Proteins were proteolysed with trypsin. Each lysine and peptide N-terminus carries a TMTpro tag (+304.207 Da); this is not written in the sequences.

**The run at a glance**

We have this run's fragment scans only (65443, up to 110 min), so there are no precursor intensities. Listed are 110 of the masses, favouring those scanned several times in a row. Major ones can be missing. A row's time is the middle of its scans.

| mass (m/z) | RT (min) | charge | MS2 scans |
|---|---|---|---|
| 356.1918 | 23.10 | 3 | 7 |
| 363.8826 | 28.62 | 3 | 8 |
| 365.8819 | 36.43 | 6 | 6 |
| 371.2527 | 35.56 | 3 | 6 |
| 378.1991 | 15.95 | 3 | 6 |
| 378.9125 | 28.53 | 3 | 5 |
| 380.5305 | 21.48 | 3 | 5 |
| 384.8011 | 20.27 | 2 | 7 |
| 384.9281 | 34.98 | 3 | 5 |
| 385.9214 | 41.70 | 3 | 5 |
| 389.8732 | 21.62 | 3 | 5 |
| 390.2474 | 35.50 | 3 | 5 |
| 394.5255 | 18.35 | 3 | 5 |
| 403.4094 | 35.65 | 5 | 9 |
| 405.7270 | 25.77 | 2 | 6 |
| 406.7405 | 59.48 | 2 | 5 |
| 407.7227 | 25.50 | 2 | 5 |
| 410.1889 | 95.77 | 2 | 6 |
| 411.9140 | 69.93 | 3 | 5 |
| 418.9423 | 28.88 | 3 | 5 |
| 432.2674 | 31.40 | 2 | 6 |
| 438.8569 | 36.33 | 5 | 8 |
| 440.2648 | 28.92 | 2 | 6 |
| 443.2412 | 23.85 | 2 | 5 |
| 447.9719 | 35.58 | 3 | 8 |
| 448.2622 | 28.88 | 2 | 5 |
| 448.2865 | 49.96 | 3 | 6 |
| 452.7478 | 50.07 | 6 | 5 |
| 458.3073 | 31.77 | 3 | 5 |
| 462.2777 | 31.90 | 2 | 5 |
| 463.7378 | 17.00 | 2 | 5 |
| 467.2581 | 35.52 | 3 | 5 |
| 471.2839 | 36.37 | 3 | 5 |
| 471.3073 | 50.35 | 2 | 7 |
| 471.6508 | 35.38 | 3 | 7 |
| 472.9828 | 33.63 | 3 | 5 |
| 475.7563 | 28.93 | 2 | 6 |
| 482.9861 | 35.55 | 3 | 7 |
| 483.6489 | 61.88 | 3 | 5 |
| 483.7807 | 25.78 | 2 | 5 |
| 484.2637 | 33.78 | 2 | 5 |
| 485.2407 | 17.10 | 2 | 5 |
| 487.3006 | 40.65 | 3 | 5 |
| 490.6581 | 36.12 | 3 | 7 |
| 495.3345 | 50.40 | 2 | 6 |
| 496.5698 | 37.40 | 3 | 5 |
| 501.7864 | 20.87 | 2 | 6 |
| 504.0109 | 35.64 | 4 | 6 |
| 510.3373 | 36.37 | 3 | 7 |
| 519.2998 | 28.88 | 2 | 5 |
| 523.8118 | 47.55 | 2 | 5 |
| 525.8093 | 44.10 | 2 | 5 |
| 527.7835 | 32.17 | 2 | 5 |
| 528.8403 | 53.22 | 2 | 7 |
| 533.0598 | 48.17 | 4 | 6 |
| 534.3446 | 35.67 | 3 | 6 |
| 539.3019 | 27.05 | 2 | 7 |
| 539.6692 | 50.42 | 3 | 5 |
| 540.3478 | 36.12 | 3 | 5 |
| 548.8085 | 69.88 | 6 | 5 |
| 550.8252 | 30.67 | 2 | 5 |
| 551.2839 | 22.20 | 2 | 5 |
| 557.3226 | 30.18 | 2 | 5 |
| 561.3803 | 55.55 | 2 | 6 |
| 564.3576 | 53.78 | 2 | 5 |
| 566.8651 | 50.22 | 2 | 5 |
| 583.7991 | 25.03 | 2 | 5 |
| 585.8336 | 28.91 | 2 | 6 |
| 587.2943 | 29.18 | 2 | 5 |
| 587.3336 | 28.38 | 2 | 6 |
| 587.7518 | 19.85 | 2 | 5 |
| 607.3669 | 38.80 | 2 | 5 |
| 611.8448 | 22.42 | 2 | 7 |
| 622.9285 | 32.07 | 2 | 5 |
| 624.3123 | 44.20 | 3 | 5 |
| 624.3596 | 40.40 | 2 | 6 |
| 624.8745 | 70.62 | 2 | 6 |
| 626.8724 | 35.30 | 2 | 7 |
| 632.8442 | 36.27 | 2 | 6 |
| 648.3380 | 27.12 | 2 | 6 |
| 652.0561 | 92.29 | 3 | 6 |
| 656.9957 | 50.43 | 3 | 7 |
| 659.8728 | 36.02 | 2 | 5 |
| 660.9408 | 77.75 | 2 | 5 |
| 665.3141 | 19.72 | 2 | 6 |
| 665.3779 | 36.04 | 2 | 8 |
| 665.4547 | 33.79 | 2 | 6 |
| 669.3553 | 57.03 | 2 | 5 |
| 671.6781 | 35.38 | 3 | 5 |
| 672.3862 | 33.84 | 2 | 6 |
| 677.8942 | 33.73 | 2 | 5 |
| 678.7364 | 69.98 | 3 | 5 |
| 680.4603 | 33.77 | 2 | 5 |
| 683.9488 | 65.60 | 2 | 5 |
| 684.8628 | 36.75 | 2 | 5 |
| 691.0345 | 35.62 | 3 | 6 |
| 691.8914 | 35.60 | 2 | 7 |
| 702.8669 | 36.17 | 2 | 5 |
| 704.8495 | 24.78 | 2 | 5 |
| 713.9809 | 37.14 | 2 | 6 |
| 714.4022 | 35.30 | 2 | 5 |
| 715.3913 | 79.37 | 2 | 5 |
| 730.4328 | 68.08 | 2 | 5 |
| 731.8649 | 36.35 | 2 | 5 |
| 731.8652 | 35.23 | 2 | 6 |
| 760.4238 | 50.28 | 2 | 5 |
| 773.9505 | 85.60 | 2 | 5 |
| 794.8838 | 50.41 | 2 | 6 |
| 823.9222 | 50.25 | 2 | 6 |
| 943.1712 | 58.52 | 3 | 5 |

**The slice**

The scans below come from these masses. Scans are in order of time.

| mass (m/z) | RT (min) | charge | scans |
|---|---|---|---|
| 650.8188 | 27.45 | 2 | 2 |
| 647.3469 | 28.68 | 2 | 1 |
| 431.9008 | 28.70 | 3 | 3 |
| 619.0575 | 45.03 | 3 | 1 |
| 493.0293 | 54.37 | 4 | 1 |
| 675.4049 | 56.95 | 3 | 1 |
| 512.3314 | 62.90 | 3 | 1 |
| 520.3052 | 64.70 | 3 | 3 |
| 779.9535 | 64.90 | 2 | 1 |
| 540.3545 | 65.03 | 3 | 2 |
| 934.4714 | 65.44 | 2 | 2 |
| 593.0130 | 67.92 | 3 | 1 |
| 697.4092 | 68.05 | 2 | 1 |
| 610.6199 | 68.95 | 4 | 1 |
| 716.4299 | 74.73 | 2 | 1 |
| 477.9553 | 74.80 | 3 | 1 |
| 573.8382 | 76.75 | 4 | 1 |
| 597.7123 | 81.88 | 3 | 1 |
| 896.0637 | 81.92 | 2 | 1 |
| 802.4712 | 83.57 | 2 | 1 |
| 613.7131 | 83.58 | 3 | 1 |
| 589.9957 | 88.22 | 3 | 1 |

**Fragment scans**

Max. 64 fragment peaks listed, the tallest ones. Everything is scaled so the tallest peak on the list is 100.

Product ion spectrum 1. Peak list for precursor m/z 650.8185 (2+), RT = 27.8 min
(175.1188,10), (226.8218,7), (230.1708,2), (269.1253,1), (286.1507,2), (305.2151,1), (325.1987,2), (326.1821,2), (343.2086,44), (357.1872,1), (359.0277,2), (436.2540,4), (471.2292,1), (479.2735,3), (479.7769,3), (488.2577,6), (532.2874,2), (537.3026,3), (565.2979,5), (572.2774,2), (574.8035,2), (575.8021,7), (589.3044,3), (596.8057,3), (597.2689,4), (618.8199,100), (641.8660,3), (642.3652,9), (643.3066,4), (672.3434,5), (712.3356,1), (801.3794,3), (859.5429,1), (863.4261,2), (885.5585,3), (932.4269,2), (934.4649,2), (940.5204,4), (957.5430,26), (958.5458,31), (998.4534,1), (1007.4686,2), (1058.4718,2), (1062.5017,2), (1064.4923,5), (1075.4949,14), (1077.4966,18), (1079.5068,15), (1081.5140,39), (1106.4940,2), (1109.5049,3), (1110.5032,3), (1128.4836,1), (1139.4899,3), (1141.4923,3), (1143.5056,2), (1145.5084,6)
Leading candidate: MEM(+15.99)TNAQR
Confidence: 0.90
Peak assignments: 175.1188 -> y1; 286.1507 -> y2-NH3; 305.2151 -> intact tag; 357.1872 -> y3-NH3; 436.2540 -> b1; 471.2292 -> y4-NH3; 488.2577 -> y4; 537.3026 -> a2; 565.2979 -> b2; 572.2774 -> y5-NH3; 589.3044 -> y5; 618.8199 -> precursor-CH4SO++; 672.3434 -> y6-CH4SO; 712.3356 -> b3; 801.3794 -> y7-CH4SO; 863.4261 -> b5-CH4SO; 934.4649 -> b6-CH4SO; 998.4534 -> b6

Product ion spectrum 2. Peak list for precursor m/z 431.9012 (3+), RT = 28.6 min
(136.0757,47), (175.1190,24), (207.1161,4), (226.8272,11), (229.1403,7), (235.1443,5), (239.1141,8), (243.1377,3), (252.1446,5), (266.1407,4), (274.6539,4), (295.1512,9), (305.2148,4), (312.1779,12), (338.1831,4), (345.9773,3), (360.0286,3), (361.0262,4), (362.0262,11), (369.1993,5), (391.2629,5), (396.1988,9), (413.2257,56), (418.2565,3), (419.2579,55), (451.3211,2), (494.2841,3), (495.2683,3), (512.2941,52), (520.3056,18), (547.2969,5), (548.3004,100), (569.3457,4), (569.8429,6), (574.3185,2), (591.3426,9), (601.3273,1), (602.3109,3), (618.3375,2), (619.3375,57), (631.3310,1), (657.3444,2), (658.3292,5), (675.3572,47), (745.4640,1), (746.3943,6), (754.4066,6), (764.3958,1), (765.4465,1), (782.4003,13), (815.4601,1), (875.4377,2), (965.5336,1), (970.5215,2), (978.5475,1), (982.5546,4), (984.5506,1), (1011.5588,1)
Leading candidate: NEAYVTHR
Confidence: 0.99
Peak assignments: 136.0757 -> Y immonium; 175.1190 -> y1; 207.1161 -> y3++; 239.1141 -> internal TH; 295.1512 -> y2-NH3; 305.2148 -> intact tag; 312.1779 -> y2; 338.1831 -> y5++; 391.2629 -> a1; 396.1988 -> y3-NH3; 413.2257 -> y3; 419.2579 -> b1; 494.2841 -> y4-H2O; 495.2683 -> y4-NH3; 512.2941 -> y4; 520.3056 -> a2; 548.3004 -> b2; 591.3426 -> a3; 601.3273 -> b3-H2O; 602.3109 -> b3-NH3; 619.3375 -> b3; 657.3444 -> y5-H2O; 658.3292 -> y5-NH3; 675.3572 -> y5; 746.3943 -> y6; 754.4066 -> a4; 764.3958 -> b4-H2O; 782.4003 -> b4; 875.4377 -> y7

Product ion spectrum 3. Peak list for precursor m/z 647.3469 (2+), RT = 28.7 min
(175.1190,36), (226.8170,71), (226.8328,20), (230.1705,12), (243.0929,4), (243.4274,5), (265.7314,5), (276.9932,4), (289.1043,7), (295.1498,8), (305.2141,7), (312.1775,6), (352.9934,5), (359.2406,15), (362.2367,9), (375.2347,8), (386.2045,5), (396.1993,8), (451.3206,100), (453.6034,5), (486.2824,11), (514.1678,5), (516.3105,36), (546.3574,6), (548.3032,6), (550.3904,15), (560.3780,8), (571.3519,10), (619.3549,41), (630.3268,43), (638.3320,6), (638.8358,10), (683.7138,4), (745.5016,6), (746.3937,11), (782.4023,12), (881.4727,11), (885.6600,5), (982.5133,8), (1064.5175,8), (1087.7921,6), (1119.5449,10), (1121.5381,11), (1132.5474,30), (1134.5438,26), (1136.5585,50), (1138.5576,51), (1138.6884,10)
Same neutral mass as scan 2, at another charge and at about the same time. Shared peaks include scan 2's b2, b4, y1, y2 and y6.
Leading candidate: NEAYVTHR
Confidence: 0.95
Peak assignments: 175.1190 -> y1; 295.1498 -> y2-NH3; 305.2141 -> intact tag; 312.1775 -> y2; 396.1993 -> y3-NH3; 548.3032 -> b2; 638.3320 -> precursor-H2O++; 638.8358 -> precursor-NH3++; 746.3937 -> y6; 782.4023 -> b4; 881.4727 -> b5; 982.5133 -> b6

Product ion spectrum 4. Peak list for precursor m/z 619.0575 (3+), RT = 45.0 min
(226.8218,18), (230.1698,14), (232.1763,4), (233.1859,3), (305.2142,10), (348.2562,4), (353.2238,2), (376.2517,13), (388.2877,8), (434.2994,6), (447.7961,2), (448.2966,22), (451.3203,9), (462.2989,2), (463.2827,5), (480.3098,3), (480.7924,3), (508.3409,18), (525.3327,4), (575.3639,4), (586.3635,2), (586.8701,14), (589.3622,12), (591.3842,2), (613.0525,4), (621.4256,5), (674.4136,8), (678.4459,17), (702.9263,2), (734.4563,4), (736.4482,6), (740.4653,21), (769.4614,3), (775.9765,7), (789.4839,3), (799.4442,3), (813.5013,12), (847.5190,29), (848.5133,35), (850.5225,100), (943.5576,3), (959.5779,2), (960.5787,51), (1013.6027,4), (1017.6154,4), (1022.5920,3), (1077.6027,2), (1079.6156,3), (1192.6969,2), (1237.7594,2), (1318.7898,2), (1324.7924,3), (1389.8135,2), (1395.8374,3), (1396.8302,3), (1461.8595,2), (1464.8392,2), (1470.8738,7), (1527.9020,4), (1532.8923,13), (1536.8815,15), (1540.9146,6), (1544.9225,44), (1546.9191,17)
Leading candidate: ASKPGQGLGK
Confidence: 0.99
Peak assignments: 305.2142 -> intact tag; 348.2562 -> a1; 376.2517 -> b1; 448.2966 -> b3++; 451.3203 -> y1; 463.2827 -> b2; 480.7924 -> y7++; 508.3409 -> y2; 525.3327 -> b5++; 589.3622 -> b6++; 613.0525 -> precursor-H2O+++; 621.4256 -> y3; 674.4136 -> b8++; 678.4459 -> y4; 702.9263 -> b9++; 740.4653 -> y9++; 789.4839 -> y5-NH3; 943.5576 -> y7-NH3; 960.5787 -> y7

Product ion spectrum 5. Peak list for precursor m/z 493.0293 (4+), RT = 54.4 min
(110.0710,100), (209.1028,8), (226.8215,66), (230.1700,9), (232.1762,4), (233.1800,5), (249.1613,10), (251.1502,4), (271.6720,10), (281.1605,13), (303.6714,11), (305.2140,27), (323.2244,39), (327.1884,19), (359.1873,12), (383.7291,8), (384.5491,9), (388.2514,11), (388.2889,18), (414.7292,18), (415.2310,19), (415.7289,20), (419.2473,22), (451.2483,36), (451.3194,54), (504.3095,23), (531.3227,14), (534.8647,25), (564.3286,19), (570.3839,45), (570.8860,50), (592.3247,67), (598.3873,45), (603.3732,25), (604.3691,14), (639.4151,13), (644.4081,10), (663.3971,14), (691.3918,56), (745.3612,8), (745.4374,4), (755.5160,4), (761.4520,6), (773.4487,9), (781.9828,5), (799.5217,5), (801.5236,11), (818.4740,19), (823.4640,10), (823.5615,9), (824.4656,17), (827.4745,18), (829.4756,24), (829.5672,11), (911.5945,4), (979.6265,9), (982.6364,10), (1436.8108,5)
Leading candidate: M(+15.99)HQIALHGYFK
Confidence: 0.99
Peak assignments: 110.0710 -> H immonium; 305.2140 -> intact tag; 359.1873 -> b3++; 384.5491 -> b7+++; 415.7289 -> b4++; 451.2483 -> b5++; 451.3194 -> y1; 598.3873 -> y2; 761.4520 -> y3; 818.4740 -> y4

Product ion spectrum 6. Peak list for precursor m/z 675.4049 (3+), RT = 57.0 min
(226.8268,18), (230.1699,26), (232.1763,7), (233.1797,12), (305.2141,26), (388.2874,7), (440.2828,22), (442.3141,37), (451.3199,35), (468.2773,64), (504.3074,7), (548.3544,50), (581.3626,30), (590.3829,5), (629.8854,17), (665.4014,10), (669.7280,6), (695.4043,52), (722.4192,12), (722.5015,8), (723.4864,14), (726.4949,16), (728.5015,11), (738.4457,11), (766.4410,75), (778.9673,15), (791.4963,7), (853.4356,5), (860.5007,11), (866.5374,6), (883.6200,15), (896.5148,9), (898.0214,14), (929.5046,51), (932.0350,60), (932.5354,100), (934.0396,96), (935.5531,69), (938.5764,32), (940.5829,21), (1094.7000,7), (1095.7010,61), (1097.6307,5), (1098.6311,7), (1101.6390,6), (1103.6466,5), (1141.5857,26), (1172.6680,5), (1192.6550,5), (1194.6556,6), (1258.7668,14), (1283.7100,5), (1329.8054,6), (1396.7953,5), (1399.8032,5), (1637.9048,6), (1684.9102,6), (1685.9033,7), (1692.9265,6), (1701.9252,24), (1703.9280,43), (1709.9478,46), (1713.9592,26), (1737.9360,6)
Leading candidate: YLNAYPDKK
Confidence: 0.99
Peak assignments: 305.2141 -> intact tag; 440.2828 -> a1; 442.3141 -> y2++; 451.3199 -> y1; 468.2773 -> b1; 548.3544 -> y4++; 581.3626 -> b2; 629.8854 -> y5++; 665.4014 -> y6++; 669.7280 -> precursor-NH3+++; 695.4043 -> b3; 722.4192 -> y7++; 738.4457 -> a4; 766.4410 -> b4; 778.9673 -> y8++; 883.6200 -> y2; 929.5046 -> b5; 1095.7010 -> y4; 1141.5857 -> b7; 1258.7668 -> y5; 1329.8054 -> y6

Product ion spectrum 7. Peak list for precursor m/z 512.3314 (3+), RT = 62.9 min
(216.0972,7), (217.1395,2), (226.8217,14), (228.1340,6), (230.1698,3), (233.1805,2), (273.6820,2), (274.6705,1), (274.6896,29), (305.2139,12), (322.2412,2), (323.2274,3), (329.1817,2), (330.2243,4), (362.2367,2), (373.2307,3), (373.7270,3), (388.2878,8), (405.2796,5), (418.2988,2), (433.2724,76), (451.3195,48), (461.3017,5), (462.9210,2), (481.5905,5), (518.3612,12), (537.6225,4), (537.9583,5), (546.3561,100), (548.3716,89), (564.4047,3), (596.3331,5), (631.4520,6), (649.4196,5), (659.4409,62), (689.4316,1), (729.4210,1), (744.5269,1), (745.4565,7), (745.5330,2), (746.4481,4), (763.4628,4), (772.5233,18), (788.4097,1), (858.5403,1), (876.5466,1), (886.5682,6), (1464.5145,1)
Leading candidate: QIILNTPK
Confidence: 0.99
Peak assignments: 216.0972 -> internal NT; 228.1340 -> internal LN; 274.6896 -> y2++; 305.2139 -> intact tag; 329.1817 -> internal LNT; 373.2307 -> y4-H2O++; 405.2796 -> a1; 433.2724 -> b1; 451.3195 -> y1; 518.3612 -> a2; 546.3561 -> b2; 548.3716 -> y2; 649.4196 -> y3; 659.4409 -> b3; 744.5269 -> a4; 745.4565 -> y4-H2O; 763.4628 -> y4; 772.5233 -> b4; 858.5403 -> y5-H2O; 876.5466 -> y5; 886.5682 -> b5

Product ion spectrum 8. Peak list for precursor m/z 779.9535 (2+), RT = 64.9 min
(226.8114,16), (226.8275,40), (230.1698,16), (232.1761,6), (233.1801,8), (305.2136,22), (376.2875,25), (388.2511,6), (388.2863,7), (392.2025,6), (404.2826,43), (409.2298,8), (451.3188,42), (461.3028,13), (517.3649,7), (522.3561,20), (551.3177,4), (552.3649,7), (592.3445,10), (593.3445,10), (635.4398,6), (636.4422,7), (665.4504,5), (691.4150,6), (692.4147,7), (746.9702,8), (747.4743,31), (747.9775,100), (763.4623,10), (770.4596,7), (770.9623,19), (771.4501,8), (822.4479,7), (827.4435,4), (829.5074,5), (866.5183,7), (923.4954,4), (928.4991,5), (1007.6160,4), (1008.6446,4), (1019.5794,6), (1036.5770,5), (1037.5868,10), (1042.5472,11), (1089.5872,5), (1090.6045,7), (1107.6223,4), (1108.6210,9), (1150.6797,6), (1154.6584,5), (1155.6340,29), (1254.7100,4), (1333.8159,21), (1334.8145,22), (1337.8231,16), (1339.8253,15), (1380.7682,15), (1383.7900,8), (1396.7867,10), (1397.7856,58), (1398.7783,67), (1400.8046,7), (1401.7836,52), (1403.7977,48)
Leading candidate: VINTFTGLPHR
Confidence: 0.99
Peak assignments: 305.2136 -> intact tag; 376.2875 -> a1; 392.2025 -> y3-NH3; 404.2826 -> b1; 409.2298 -> y3; 517.3649 -> b2; 770.9623 -> precursor-H2O++; 771.4501 -> precursor-NH3++; 827.4435 -> y7; 928.4991 -> y8; 1019.5794 -> b7-H2O; 1037.5868 -> b7; 1042.5472 -> y9; 1150.6797 -> b8; 1155.6340 -> y10

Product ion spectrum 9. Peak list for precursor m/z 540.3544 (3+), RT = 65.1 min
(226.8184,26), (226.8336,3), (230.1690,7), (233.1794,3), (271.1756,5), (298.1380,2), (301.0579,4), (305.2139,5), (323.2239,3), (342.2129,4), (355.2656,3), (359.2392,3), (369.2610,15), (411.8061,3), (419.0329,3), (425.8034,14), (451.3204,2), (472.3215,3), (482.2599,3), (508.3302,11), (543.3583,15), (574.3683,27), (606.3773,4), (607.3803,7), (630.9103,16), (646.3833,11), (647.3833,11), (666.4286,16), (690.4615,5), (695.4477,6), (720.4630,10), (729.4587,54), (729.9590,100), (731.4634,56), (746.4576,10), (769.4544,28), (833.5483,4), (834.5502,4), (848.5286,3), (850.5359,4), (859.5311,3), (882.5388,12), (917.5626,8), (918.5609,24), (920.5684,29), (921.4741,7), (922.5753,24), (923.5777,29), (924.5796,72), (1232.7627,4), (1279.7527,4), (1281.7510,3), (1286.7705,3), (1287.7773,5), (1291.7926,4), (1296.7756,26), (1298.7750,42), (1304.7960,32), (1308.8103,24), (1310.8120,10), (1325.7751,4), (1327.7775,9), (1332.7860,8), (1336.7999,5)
Leading candidate: KLPEALAIR
Confidence: 0.99
Peak assignments: 271.1756 -> y2-NH3; 305.2139 -> intact tag; 342.2129 -> y3-NH3; 359.2392 -> y3; 369.2610 -> b1++; 425.8034 -> b2++; 472.3215 -> y4; 543.3583 -> y5; 574.3683 -> b5++; 630.9103 -> b6++; 666.4286 -> b7++; 769.4544 -> y7; 882.5388 -> y8

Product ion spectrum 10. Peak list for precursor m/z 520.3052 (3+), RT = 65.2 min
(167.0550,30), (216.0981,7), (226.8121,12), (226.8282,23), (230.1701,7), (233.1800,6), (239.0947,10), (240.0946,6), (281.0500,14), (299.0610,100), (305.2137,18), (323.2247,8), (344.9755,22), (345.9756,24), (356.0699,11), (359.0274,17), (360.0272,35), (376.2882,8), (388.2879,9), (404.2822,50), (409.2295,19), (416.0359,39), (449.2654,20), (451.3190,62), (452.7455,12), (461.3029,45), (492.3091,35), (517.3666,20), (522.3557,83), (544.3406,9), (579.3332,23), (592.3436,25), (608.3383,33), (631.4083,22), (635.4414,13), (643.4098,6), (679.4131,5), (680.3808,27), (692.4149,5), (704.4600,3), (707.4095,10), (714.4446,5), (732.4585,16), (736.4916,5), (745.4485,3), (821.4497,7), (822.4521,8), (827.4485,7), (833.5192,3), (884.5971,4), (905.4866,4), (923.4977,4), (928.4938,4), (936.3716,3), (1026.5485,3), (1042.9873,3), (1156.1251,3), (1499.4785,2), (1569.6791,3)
The same neutral mass as scan 8, in a different charge state and at about the same time. Recurring here: scan 8's b1, b2, y3, y7 and y8.
Leading candidate: VINTFTGLPHR
Confidence: 0.99
Peak assignments: 305.2137 -> intact tag; 376.2882 -> a1; 404.2822 -> b1; 409.2295 -> y3; 517.3666 -> b2; 579.3332 -> y5; 631.4083 -> b3; 680.3808 -> y6; 704.4600 -> a4; 714.4446 -> b4-H2O; 732.4585 -> b4; 827.4485 -> y7; 928.4938 -> y8
Probably mixed in: VGM(+15.99)VNTLAK (3+, m/z 519.65): 451.3190 -> y1; 461.3029 -> b2; 522.3557 -> y2; 608.3383 -> b3; 635.4414 -> y3; 707.4095 -> b4; 736.4916 -> y4; 821.4497 -> b5

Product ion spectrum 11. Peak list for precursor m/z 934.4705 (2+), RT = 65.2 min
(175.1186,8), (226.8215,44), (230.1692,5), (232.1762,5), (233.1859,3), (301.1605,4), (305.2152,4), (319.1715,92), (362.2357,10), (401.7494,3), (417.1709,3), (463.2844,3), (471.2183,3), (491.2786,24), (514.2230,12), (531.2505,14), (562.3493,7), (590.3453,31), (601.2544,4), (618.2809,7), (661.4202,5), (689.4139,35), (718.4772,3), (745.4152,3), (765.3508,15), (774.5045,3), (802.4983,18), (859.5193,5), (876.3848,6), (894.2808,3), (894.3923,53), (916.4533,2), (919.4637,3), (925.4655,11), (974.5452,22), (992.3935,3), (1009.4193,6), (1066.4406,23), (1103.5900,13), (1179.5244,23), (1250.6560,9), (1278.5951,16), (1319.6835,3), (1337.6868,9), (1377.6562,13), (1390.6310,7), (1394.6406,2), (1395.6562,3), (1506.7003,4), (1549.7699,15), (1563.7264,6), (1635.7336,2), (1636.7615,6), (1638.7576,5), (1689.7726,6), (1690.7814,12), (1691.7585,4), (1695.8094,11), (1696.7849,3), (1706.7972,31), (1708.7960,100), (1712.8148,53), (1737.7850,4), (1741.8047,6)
Leading candidate: GEVVLGDEFSPDGSR
Confidence: 0.99
Peak assignments: 175.1186 -> y1; 301.1605 -> y3-H2O; 305.2152 -> intact tag; 319.1715 -> y3; 362.2357 -> b1; 417.1709 -> y4-NH3; 463.2844 -> a2; 491.2786 -> b2; 514.2230 -> y5-NH3; 531.2505 -> y5; 562.3493 -> a3; 590.3453 -> b3; 601.2544 -> y6-NH3; 618.2809 -> y6; 661.4202 -> a4; 689.4139 -> b4; 765.3508 -> y7; 774.5045 -> a5; 802.4983 -> b5; 859.5193 -> b6; 876.3848 -> y8-H2O; 894.3923 -> y8; 925.4655 -> precursor-H2O++; 974.5452 -> b7; 992.3935 -> y9-NH3; 1009.4193 -> y9; 1066.4406 -> y10; 1103.5900 -> b8; 1179.5244 -> y11; 1250.6560 -> b9; 1278.5951 -> y12; 1319.6835 -> b10-H2O; 1337.6868 -> b10; 1377.6562 -> y13; 1506.7003 -> y14; 1549.7699 -> b12

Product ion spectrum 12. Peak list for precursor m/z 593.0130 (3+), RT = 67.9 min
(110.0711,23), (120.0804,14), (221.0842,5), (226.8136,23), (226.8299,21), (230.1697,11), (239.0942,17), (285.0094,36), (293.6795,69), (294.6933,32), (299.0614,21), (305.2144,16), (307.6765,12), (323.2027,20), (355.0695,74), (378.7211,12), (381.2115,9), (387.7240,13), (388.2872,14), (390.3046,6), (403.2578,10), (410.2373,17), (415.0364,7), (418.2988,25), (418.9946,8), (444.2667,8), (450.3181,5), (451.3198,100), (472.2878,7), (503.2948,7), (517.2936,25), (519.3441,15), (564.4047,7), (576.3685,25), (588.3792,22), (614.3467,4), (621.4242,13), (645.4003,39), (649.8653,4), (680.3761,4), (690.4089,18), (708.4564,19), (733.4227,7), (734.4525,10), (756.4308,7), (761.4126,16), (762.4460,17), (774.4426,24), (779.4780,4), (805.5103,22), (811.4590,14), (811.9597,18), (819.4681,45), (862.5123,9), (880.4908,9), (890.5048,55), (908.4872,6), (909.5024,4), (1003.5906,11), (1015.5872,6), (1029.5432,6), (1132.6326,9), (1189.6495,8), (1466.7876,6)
Leading candidate: ITGWGALEGHK
Confidence: 0.99
Peak assignments: 110.0711 -> H immonium; 294.6933 -> y2++; 305.2144 -> intact tag; 323.2027 -> y3++; 378.7211 -> y4-H2O++; 387.7240 -> y4++; 390.3046 -> a1; 418.2988 -> b1; 444.2667 -> y5++; 451.3198 -> y1; 519.3441 -> b2; 576.3685 -> b3; 588.3792 -> y2; 645.4003 -> y3; 680.3761 -> y10++; 734.4525 -> a4; 756.4308 -> y4-H2O; 762.4460 -> b4; 774.4426 -> y4; 819.4681 -> b5; 862.5123 -> a6; 890.5048 -> b6; 1003.5906 -> b7; 1015.5872 -> y7; 1132.6326 -> b8; 1189.6495 -> b9

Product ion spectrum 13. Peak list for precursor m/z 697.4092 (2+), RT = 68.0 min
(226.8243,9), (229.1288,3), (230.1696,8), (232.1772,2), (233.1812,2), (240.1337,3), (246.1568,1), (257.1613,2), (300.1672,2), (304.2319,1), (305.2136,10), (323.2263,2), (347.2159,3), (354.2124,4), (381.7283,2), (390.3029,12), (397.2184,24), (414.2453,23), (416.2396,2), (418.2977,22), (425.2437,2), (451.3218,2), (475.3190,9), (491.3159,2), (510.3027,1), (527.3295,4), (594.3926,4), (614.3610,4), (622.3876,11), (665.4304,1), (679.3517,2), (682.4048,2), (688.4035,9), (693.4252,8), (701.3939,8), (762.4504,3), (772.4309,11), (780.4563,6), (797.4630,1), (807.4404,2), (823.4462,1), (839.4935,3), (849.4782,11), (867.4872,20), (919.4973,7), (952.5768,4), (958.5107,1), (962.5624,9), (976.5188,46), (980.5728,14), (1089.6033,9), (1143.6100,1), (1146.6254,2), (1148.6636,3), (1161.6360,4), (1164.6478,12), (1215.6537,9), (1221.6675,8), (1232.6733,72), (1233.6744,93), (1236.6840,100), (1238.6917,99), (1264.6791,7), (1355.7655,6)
Leading candidate: LGFASSIPAAR
Confidence: 0.99
Peak assignments: 229.1288 -> y2-NH3; 240.1337 -> internal PAA; 246.1568 -> y2; 300.1672 -> y3-NH3; 305.2136 -> intact tag; 390.3029 -> a1; 397.2184 -> y4-NH3; 414.2453 -> y4; 418.2977 -> b1; 475.3190 -> b2; 510.3027 -> y5-NH3; 527.3295 -> y5; 594.3926 -> a3; 614.3610 -> y6; 622.3876 -> b3; 665.4304 -> a4; 688.4035 -> precursor-H2O++; 693.4252 -> b4; 701.3939 -> y7; 762.4504 -> b5-H2O; 772.4309 -> y8; 780.4563 -> b5; 839.4935 -> a6; 849.4782 -> b6-H2O; 867.4872 -> b6; 919.4973 -> y9; 952.5768 -> a7; 958.5107 -> y10-H2O; 962.5624 -> b7-H2O; 976.5188 -> y10; 980.5728 -> b7; 1148.6636 -> b9

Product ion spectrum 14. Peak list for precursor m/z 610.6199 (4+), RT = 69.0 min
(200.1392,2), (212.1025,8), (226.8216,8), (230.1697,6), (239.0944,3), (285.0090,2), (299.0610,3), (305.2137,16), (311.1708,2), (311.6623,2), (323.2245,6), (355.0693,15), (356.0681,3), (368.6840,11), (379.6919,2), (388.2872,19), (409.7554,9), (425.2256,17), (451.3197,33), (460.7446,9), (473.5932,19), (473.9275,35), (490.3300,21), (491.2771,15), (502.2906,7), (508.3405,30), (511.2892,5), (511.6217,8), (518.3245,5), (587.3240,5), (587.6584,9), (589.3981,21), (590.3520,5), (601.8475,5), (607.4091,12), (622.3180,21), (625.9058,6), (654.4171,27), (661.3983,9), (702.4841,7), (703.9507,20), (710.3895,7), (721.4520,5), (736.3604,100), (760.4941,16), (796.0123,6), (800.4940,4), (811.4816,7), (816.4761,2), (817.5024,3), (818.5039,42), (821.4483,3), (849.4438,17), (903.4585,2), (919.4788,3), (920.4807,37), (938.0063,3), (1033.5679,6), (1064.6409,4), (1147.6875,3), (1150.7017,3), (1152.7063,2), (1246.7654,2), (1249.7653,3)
Leading candidate: EGMNIAIVGKPNVGK
Confidence: 0.99
Peak assignments: 212.1025 -> internal PN; 305.2137 -> intact tag; 311.1708 -> internal PNV; 409.7554 -> y5++; 451.3197 -> y1; 490.3300 -> y2-H2O; 491.2771 -> b2; 508.3405 -> y2; 589.3981 -> y3-H2O; 607.4091 -> y3; 622.3180 -> b3; 625.9058 -> y6++; 654.4171 -> y7++; 702.4841 -> internal IVGK; 703.9507 -> y8++; 721.4520 -> y4; 736.3604 -> b4; 760.4941 -> y9++; 796.0123 -> y10++; 811.4816 -> b10++; 818.5039 -> y5; 821.4483 -> a5; 849.4438 -> b5; 903.4585 -> b6-NH3; 920.4807 -> b6; 1033.5679 -> b7

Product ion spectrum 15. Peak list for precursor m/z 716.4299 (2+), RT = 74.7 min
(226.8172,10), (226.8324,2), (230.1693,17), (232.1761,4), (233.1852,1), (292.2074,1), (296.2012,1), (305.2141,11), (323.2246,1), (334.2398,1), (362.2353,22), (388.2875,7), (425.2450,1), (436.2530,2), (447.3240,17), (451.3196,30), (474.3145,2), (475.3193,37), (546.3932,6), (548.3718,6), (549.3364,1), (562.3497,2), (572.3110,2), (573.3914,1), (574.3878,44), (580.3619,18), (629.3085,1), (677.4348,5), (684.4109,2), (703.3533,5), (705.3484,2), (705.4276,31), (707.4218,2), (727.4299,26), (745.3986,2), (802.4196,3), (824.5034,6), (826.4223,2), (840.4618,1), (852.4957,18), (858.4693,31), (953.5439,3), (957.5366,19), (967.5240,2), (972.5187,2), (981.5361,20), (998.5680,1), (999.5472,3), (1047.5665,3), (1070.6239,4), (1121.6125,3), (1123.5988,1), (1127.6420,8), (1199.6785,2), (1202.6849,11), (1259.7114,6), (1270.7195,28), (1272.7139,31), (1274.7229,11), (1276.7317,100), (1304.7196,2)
Leading candidate: GIVMFEK
Confidence: 0.99
Peak assignments: 305.2141 -> intact tag; 334.2398 -> a1; 362.2353 -> b1; 447.3240 -> a2; 451.3196 -> y1; 475.3193 -> b2; 546.3932 -> a3; 562.3497 -> y2-H2O; 574.3878 -> b3; 580.3619 -> y2; 677.4348 -> a4; 705.4276 -> b4; 707.4218 -> precursor-H2O++; 727.4299 -> y3; 824.5034 -> a5; 840.4618 -> y4-H2O; 852.4957 -> b5; 858.4693 -> y4; 953.5439 -> a6; 957.5366 -> y5; 981.5361 -> b6; 1070.6239 -> y6

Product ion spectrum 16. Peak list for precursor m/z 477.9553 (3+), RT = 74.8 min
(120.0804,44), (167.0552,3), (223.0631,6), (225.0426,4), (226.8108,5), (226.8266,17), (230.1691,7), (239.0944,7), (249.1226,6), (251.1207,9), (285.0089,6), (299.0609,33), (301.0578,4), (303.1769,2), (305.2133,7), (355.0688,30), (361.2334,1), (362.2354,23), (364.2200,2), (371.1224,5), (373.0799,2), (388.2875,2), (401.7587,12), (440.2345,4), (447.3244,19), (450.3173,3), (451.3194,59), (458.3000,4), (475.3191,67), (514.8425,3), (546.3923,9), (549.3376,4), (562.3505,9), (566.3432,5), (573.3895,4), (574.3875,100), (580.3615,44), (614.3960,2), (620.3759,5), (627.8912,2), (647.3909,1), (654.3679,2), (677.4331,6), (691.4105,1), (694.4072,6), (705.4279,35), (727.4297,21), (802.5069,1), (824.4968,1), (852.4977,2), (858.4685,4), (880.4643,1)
Same neutral mass as scan 15, in a different charge state and at about the same time. Shared peaks include scan 15's b2, b3, b4, b5, y1, y2, y3 and y4.
Leading candidate: GIVMFEK
Confidence: 0.99
Peak assignments: 120.0804 -> F immonium; 305.2133 -> intact tag; 362.2354 -> b1; 364.2200 -> y3++; 447.3244 -> a2; 451.3194 -> y1; 475.3191 -> b2; 546.3923 -> a3; 562.3505 -> y2-H2O; 574.3875 -> b3; 580.3615 -> y2; 677.4331 -> a4; 705.4279 -> b4; 727.4297 -> y3; 824.4968 -> a5; 852.4977 -> b5; 858.4685 -> y4

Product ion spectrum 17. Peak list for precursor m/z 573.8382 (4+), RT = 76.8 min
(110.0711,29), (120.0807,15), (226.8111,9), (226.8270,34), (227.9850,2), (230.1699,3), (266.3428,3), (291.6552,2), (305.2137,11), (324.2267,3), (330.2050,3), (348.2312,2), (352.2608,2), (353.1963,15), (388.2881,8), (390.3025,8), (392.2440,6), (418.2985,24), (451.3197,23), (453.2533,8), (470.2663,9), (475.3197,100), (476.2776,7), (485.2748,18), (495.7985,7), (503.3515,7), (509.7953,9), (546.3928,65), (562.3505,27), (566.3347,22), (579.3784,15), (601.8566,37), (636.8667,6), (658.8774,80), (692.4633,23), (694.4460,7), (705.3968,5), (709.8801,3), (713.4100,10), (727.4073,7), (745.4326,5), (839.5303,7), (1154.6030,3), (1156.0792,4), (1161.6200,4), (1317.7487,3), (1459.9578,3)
Leading candidate: REDISLLANHFLQK
Confidence: 0.99
Peak assignments: 110.0711 -> H immonium; 120.0807 -> F immonium; 305.2137 -> intact tag; 353.1963 -> b3++; 451.3197 -> y1; 453.2533 -> b5++; 485.2748 -> b10+++; 509.7953 -> b6++; 562.3505 -> y2-NH3; 566.3347 -> b7++; 579.3784 -> y2; 601.8566 -> b8++; 658.8774 -> b9++; 692.4633 -> y3; 727.4073 -> b10++; 839.5303 -> y4

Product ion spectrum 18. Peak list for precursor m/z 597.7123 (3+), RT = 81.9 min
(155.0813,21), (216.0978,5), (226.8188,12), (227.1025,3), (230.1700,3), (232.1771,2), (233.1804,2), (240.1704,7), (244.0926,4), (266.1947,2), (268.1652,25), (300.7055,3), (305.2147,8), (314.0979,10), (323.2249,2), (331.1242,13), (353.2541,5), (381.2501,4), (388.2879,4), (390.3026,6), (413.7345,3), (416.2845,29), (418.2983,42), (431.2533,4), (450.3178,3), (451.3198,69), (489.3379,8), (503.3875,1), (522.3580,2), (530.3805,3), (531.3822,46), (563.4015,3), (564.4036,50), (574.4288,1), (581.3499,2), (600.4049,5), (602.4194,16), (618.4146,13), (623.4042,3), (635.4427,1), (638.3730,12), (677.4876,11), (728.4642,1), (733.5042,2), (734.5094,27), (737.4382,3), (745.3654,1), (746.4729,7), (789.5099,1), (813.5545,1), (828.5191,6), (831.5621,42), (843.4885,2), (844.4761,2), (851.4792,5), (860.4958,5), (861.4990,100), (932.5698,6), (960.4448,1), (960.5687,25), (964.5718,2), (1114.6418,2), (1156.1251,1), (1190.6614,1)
Leading candidate: IISQDVPGLLK
Confidence: 0.99
Peak assignments: 155.0813 -> internal PG; 216.0978 -> internal SQ; 244.0926 -> internal QD; 268.1652 -> internal PGL; 305.2147 -> intact tag; 331.1242 -> internal SQD; 381.2501 -> internal PGLL; 390.3026 -> a1; 416.2845 -> y5++; 418.2983 -> b1; 451.3198 -> y1; 503.3875 -> a2; 531.3822 -> b2; 564.4036 -> y2; 600.4049 -> b3-H2O; 618.4146 -> b3; 677.4876 -> y3; 728.4642 -> b4-H2O; 734.5094 -> y4; 746.4729 -> b4; 831.5621 -> y5; 843.4885 -> b5-H2O; 844.4761 -> b5-NH3; 861.4990 -> b5; 932.5698 -> a6; 960.5687 -> b6; 1114.6418 -> b8
Probably mixed in: LALPELNVGLVHGR (3+, m/z 598.03): 489.3379 -> b2; 581.3499 -> y5; 602.4194 -> b3; 638.3730 -> y6; 737.4382 -> y7; 828.5191 -> b5; 851.4792 -> y8; 964.5718 -> y9; 1190.6614 -> y11

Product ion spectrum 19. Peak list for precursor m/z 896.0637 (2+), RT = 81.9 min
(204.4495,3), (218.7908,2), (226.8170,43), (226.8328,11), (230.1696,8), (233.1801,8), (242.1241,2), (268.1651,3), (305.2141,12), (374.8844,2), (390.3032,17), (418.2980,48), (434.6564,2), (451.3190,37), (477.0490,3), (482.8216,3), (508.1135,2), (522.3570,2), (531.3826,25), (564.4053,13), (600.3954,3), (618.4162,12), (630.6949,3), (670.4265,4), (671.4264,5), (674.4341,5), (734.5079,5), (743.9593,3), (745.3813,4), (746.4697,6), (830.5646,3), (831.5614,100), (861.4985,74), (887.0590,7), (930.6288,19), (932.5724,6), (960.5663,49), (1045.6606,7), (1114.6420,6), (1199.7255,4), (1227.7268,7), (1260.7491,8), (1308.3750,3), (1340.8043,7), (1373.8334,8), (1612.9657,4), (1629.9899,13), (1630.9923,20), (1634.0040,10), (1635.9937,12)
Same neutral mass as scan 18, in a different charge state and at about the same time. The peaks in common include that scan's b4, b5, b6, b8, y1, y2, y4 and y5.
Leading candidate: IISQDVPGLLK
Confidence: 0.99
Peak assignments: 268.1651 -> internal PGL; 305.2141 -> intact tag; 390.3032 -> a1; 418.2980 -> b1; 451.3190 -> y1; 531.3826 -> b2; 564.4053 -> y2; 618.4162 -> b3; 734.5079 -> y4; 746.4697 -> b4; 831.5614 -> y5; 861.4985 -> b5; 887.0590 -> precursor-H2O++; 930.6288 -> y6; 932.5724 -> a6; 960.5663 -> b6; 1045.6606 -> y7; 1114.6420 -> b8; 1199.7255 -> a9; 1227.7268 -> b9; 1260.7491 -> y9; 1340.8043 -> b10; 1373.8334 -> y10

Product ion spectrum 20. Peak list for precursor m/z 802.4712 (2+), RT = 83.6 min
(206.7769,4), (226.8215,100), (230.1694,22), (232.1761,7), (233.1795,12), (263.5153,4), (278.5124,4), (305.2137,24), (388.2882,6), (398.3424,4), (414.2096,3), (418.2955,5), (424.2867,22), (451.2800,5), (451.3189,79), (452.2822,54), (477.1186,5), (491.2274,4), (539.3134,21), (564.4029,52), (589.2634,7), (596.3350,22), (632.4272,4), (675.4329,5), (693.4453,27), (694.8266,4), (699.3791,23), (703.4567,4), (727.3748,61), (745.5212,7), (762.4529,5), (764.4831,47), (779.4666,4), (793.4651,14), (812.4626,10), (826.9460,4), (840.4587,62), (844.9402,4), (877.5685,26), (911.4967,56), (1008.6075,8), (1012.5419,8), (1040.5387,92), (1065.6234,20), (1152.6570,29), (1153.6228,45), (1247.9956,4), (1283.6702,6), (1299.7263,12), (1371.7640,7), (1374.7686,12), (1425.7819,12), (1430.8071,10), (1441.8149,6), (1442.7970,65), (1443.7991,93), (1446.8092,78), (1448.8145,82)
Leading candidate: FSGMLAEIK
Confidence: 0.99
Peak assignments: 305.2137 -> intact tag; 424.2867 -> a1; 451.3189 -> y1; 452.2822 -> b1; 539.3134 -> b2; 564.4029 -> y2; 596.3350 -> b3; 675.4329 -> y3-H2O; 693.4453 -> y3; 699.3791 -> a4; 727.3748 -> b4; 764.4831 -> y4; 793.4651 -> precursor-H2O++; 812.4626 -> a5; 840.4587 -> b5; 877.5685 -> y5; 911.4967 -> b6; 1008.6075 -> y6; 1012.5419 -> a7; 1040.5387 -> b7; 1065.6234 -> y7; 1152.6570 -> y8; 1153.6228 -> b8

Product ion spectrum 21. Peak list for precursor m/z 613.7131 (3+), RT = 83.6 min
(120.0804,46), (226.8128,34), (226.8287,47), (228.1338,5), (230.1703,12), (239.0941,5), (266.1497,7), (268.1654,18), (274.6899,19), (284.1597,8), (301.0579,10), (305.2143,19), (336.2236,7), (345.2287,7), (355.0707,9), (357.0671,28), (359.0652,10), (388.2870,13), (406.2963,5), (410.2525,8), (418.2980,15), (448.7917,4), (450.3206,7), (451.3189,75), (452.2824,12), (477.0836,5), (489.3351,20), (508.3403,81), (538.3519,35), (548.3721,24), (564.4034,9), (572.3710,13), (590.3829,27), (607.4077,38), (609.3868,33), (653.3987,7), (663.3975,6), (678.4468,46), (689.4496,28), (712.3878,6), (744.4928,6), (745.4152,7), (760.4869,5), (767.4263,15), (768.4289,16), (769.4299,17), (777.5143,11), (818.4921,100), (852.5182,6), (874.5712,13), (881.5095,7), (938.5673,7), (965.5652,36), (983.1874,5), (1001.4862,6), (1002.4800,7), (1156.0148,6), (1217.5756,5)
Leading candidate: LATVEFPVAVGK
Confidence: 0.99
Peak assignments: 120.0804 -> F immonium; 228.1338 -> internal AVG; 268.1654 -> internal PVA; 305.2143 -> intact tag; 418.2980 -> b1; 451.3189 -> y1; 489.3351 -> b2; 508.3403 -> y2; 572.3710 -> b3-H2O; 590.3829 -> b3; 607.4077 -> y3; 678.4468 -> y4; 689.4496 -> b4; 760.4869 -> y5-NH3; 777.5143 -> y5; 818.4921 -> b5; 874.5712 -> y6; 965.5652 -> b6

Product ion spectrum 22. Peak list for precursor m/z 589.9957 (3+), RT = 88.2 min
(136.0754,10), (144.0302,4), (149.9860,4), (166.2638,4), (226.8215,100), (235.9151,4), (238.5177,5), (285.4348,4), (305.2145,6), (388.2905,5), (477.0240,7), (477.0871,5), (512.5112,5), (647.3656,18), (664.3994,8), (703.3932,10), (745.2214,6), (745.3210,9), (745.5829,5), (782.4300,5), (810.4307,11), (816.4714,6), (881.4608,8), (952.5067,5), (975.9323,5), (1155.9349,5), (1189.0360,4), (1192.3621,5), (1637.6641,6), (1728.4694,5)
Leading candidate: EVGGYAALLNGLMR
Confidence: 0.90
Peak assignments: 136.0754 -> Y immonium; 305.2145 -> intact tag; 647.3656 -> b4; 703.3932 -> y6; 782.4300 -> a5; 810.4307 -> b5; 816.4714 -> y7; 881.4608 -> b6; 952.5067 -> b7

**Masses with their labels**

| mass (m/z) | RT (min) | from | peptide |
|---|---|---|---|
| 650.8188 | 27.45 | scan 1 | MEM(+15.99)TNAQR |
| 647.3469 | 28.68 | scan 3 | NEAYVTHR |
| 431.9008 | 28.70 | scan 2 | NEAYVTHR |
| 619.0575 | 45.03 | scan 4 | ASKPGQGLGK |
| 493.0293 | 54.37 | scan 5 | M(+15.99)HQIALHGYFK |
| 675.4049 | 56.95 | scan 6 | YLNAYPDKK |
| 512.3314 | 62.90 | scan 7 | QIILNTPK |
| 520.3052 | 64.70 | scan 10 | VINTFTGLPHR |
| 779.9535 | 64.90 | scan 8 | VINTFTGLPHR |
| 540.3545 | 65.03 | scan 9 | KLPEALAIR |
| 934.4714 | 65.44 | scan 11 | GEVVLGDEFSPDGSR |
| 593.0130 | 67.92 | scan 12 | ITGWGALEGHK |
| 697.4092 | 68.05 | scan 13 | LGFASSIPAAR |
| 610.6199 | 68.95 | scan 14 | EGMNIAIVGKPNVGK |
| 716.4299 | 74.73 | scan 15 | GIVMFEK |
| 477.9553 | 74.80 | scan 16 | GIVMFEK |
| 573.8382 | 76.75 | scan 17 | REDISLLANHFLQK |
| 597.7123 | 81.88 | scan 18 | IISQDVPGLLK |
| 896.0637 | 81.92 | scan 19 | IISQDVPGLLK |
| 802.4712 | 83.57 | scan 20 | FSGMLAEIK |
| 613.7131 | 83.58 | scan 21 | LATVEFPVAVGK |
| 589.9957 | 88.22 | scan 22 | EVGGYAALLNGLMR |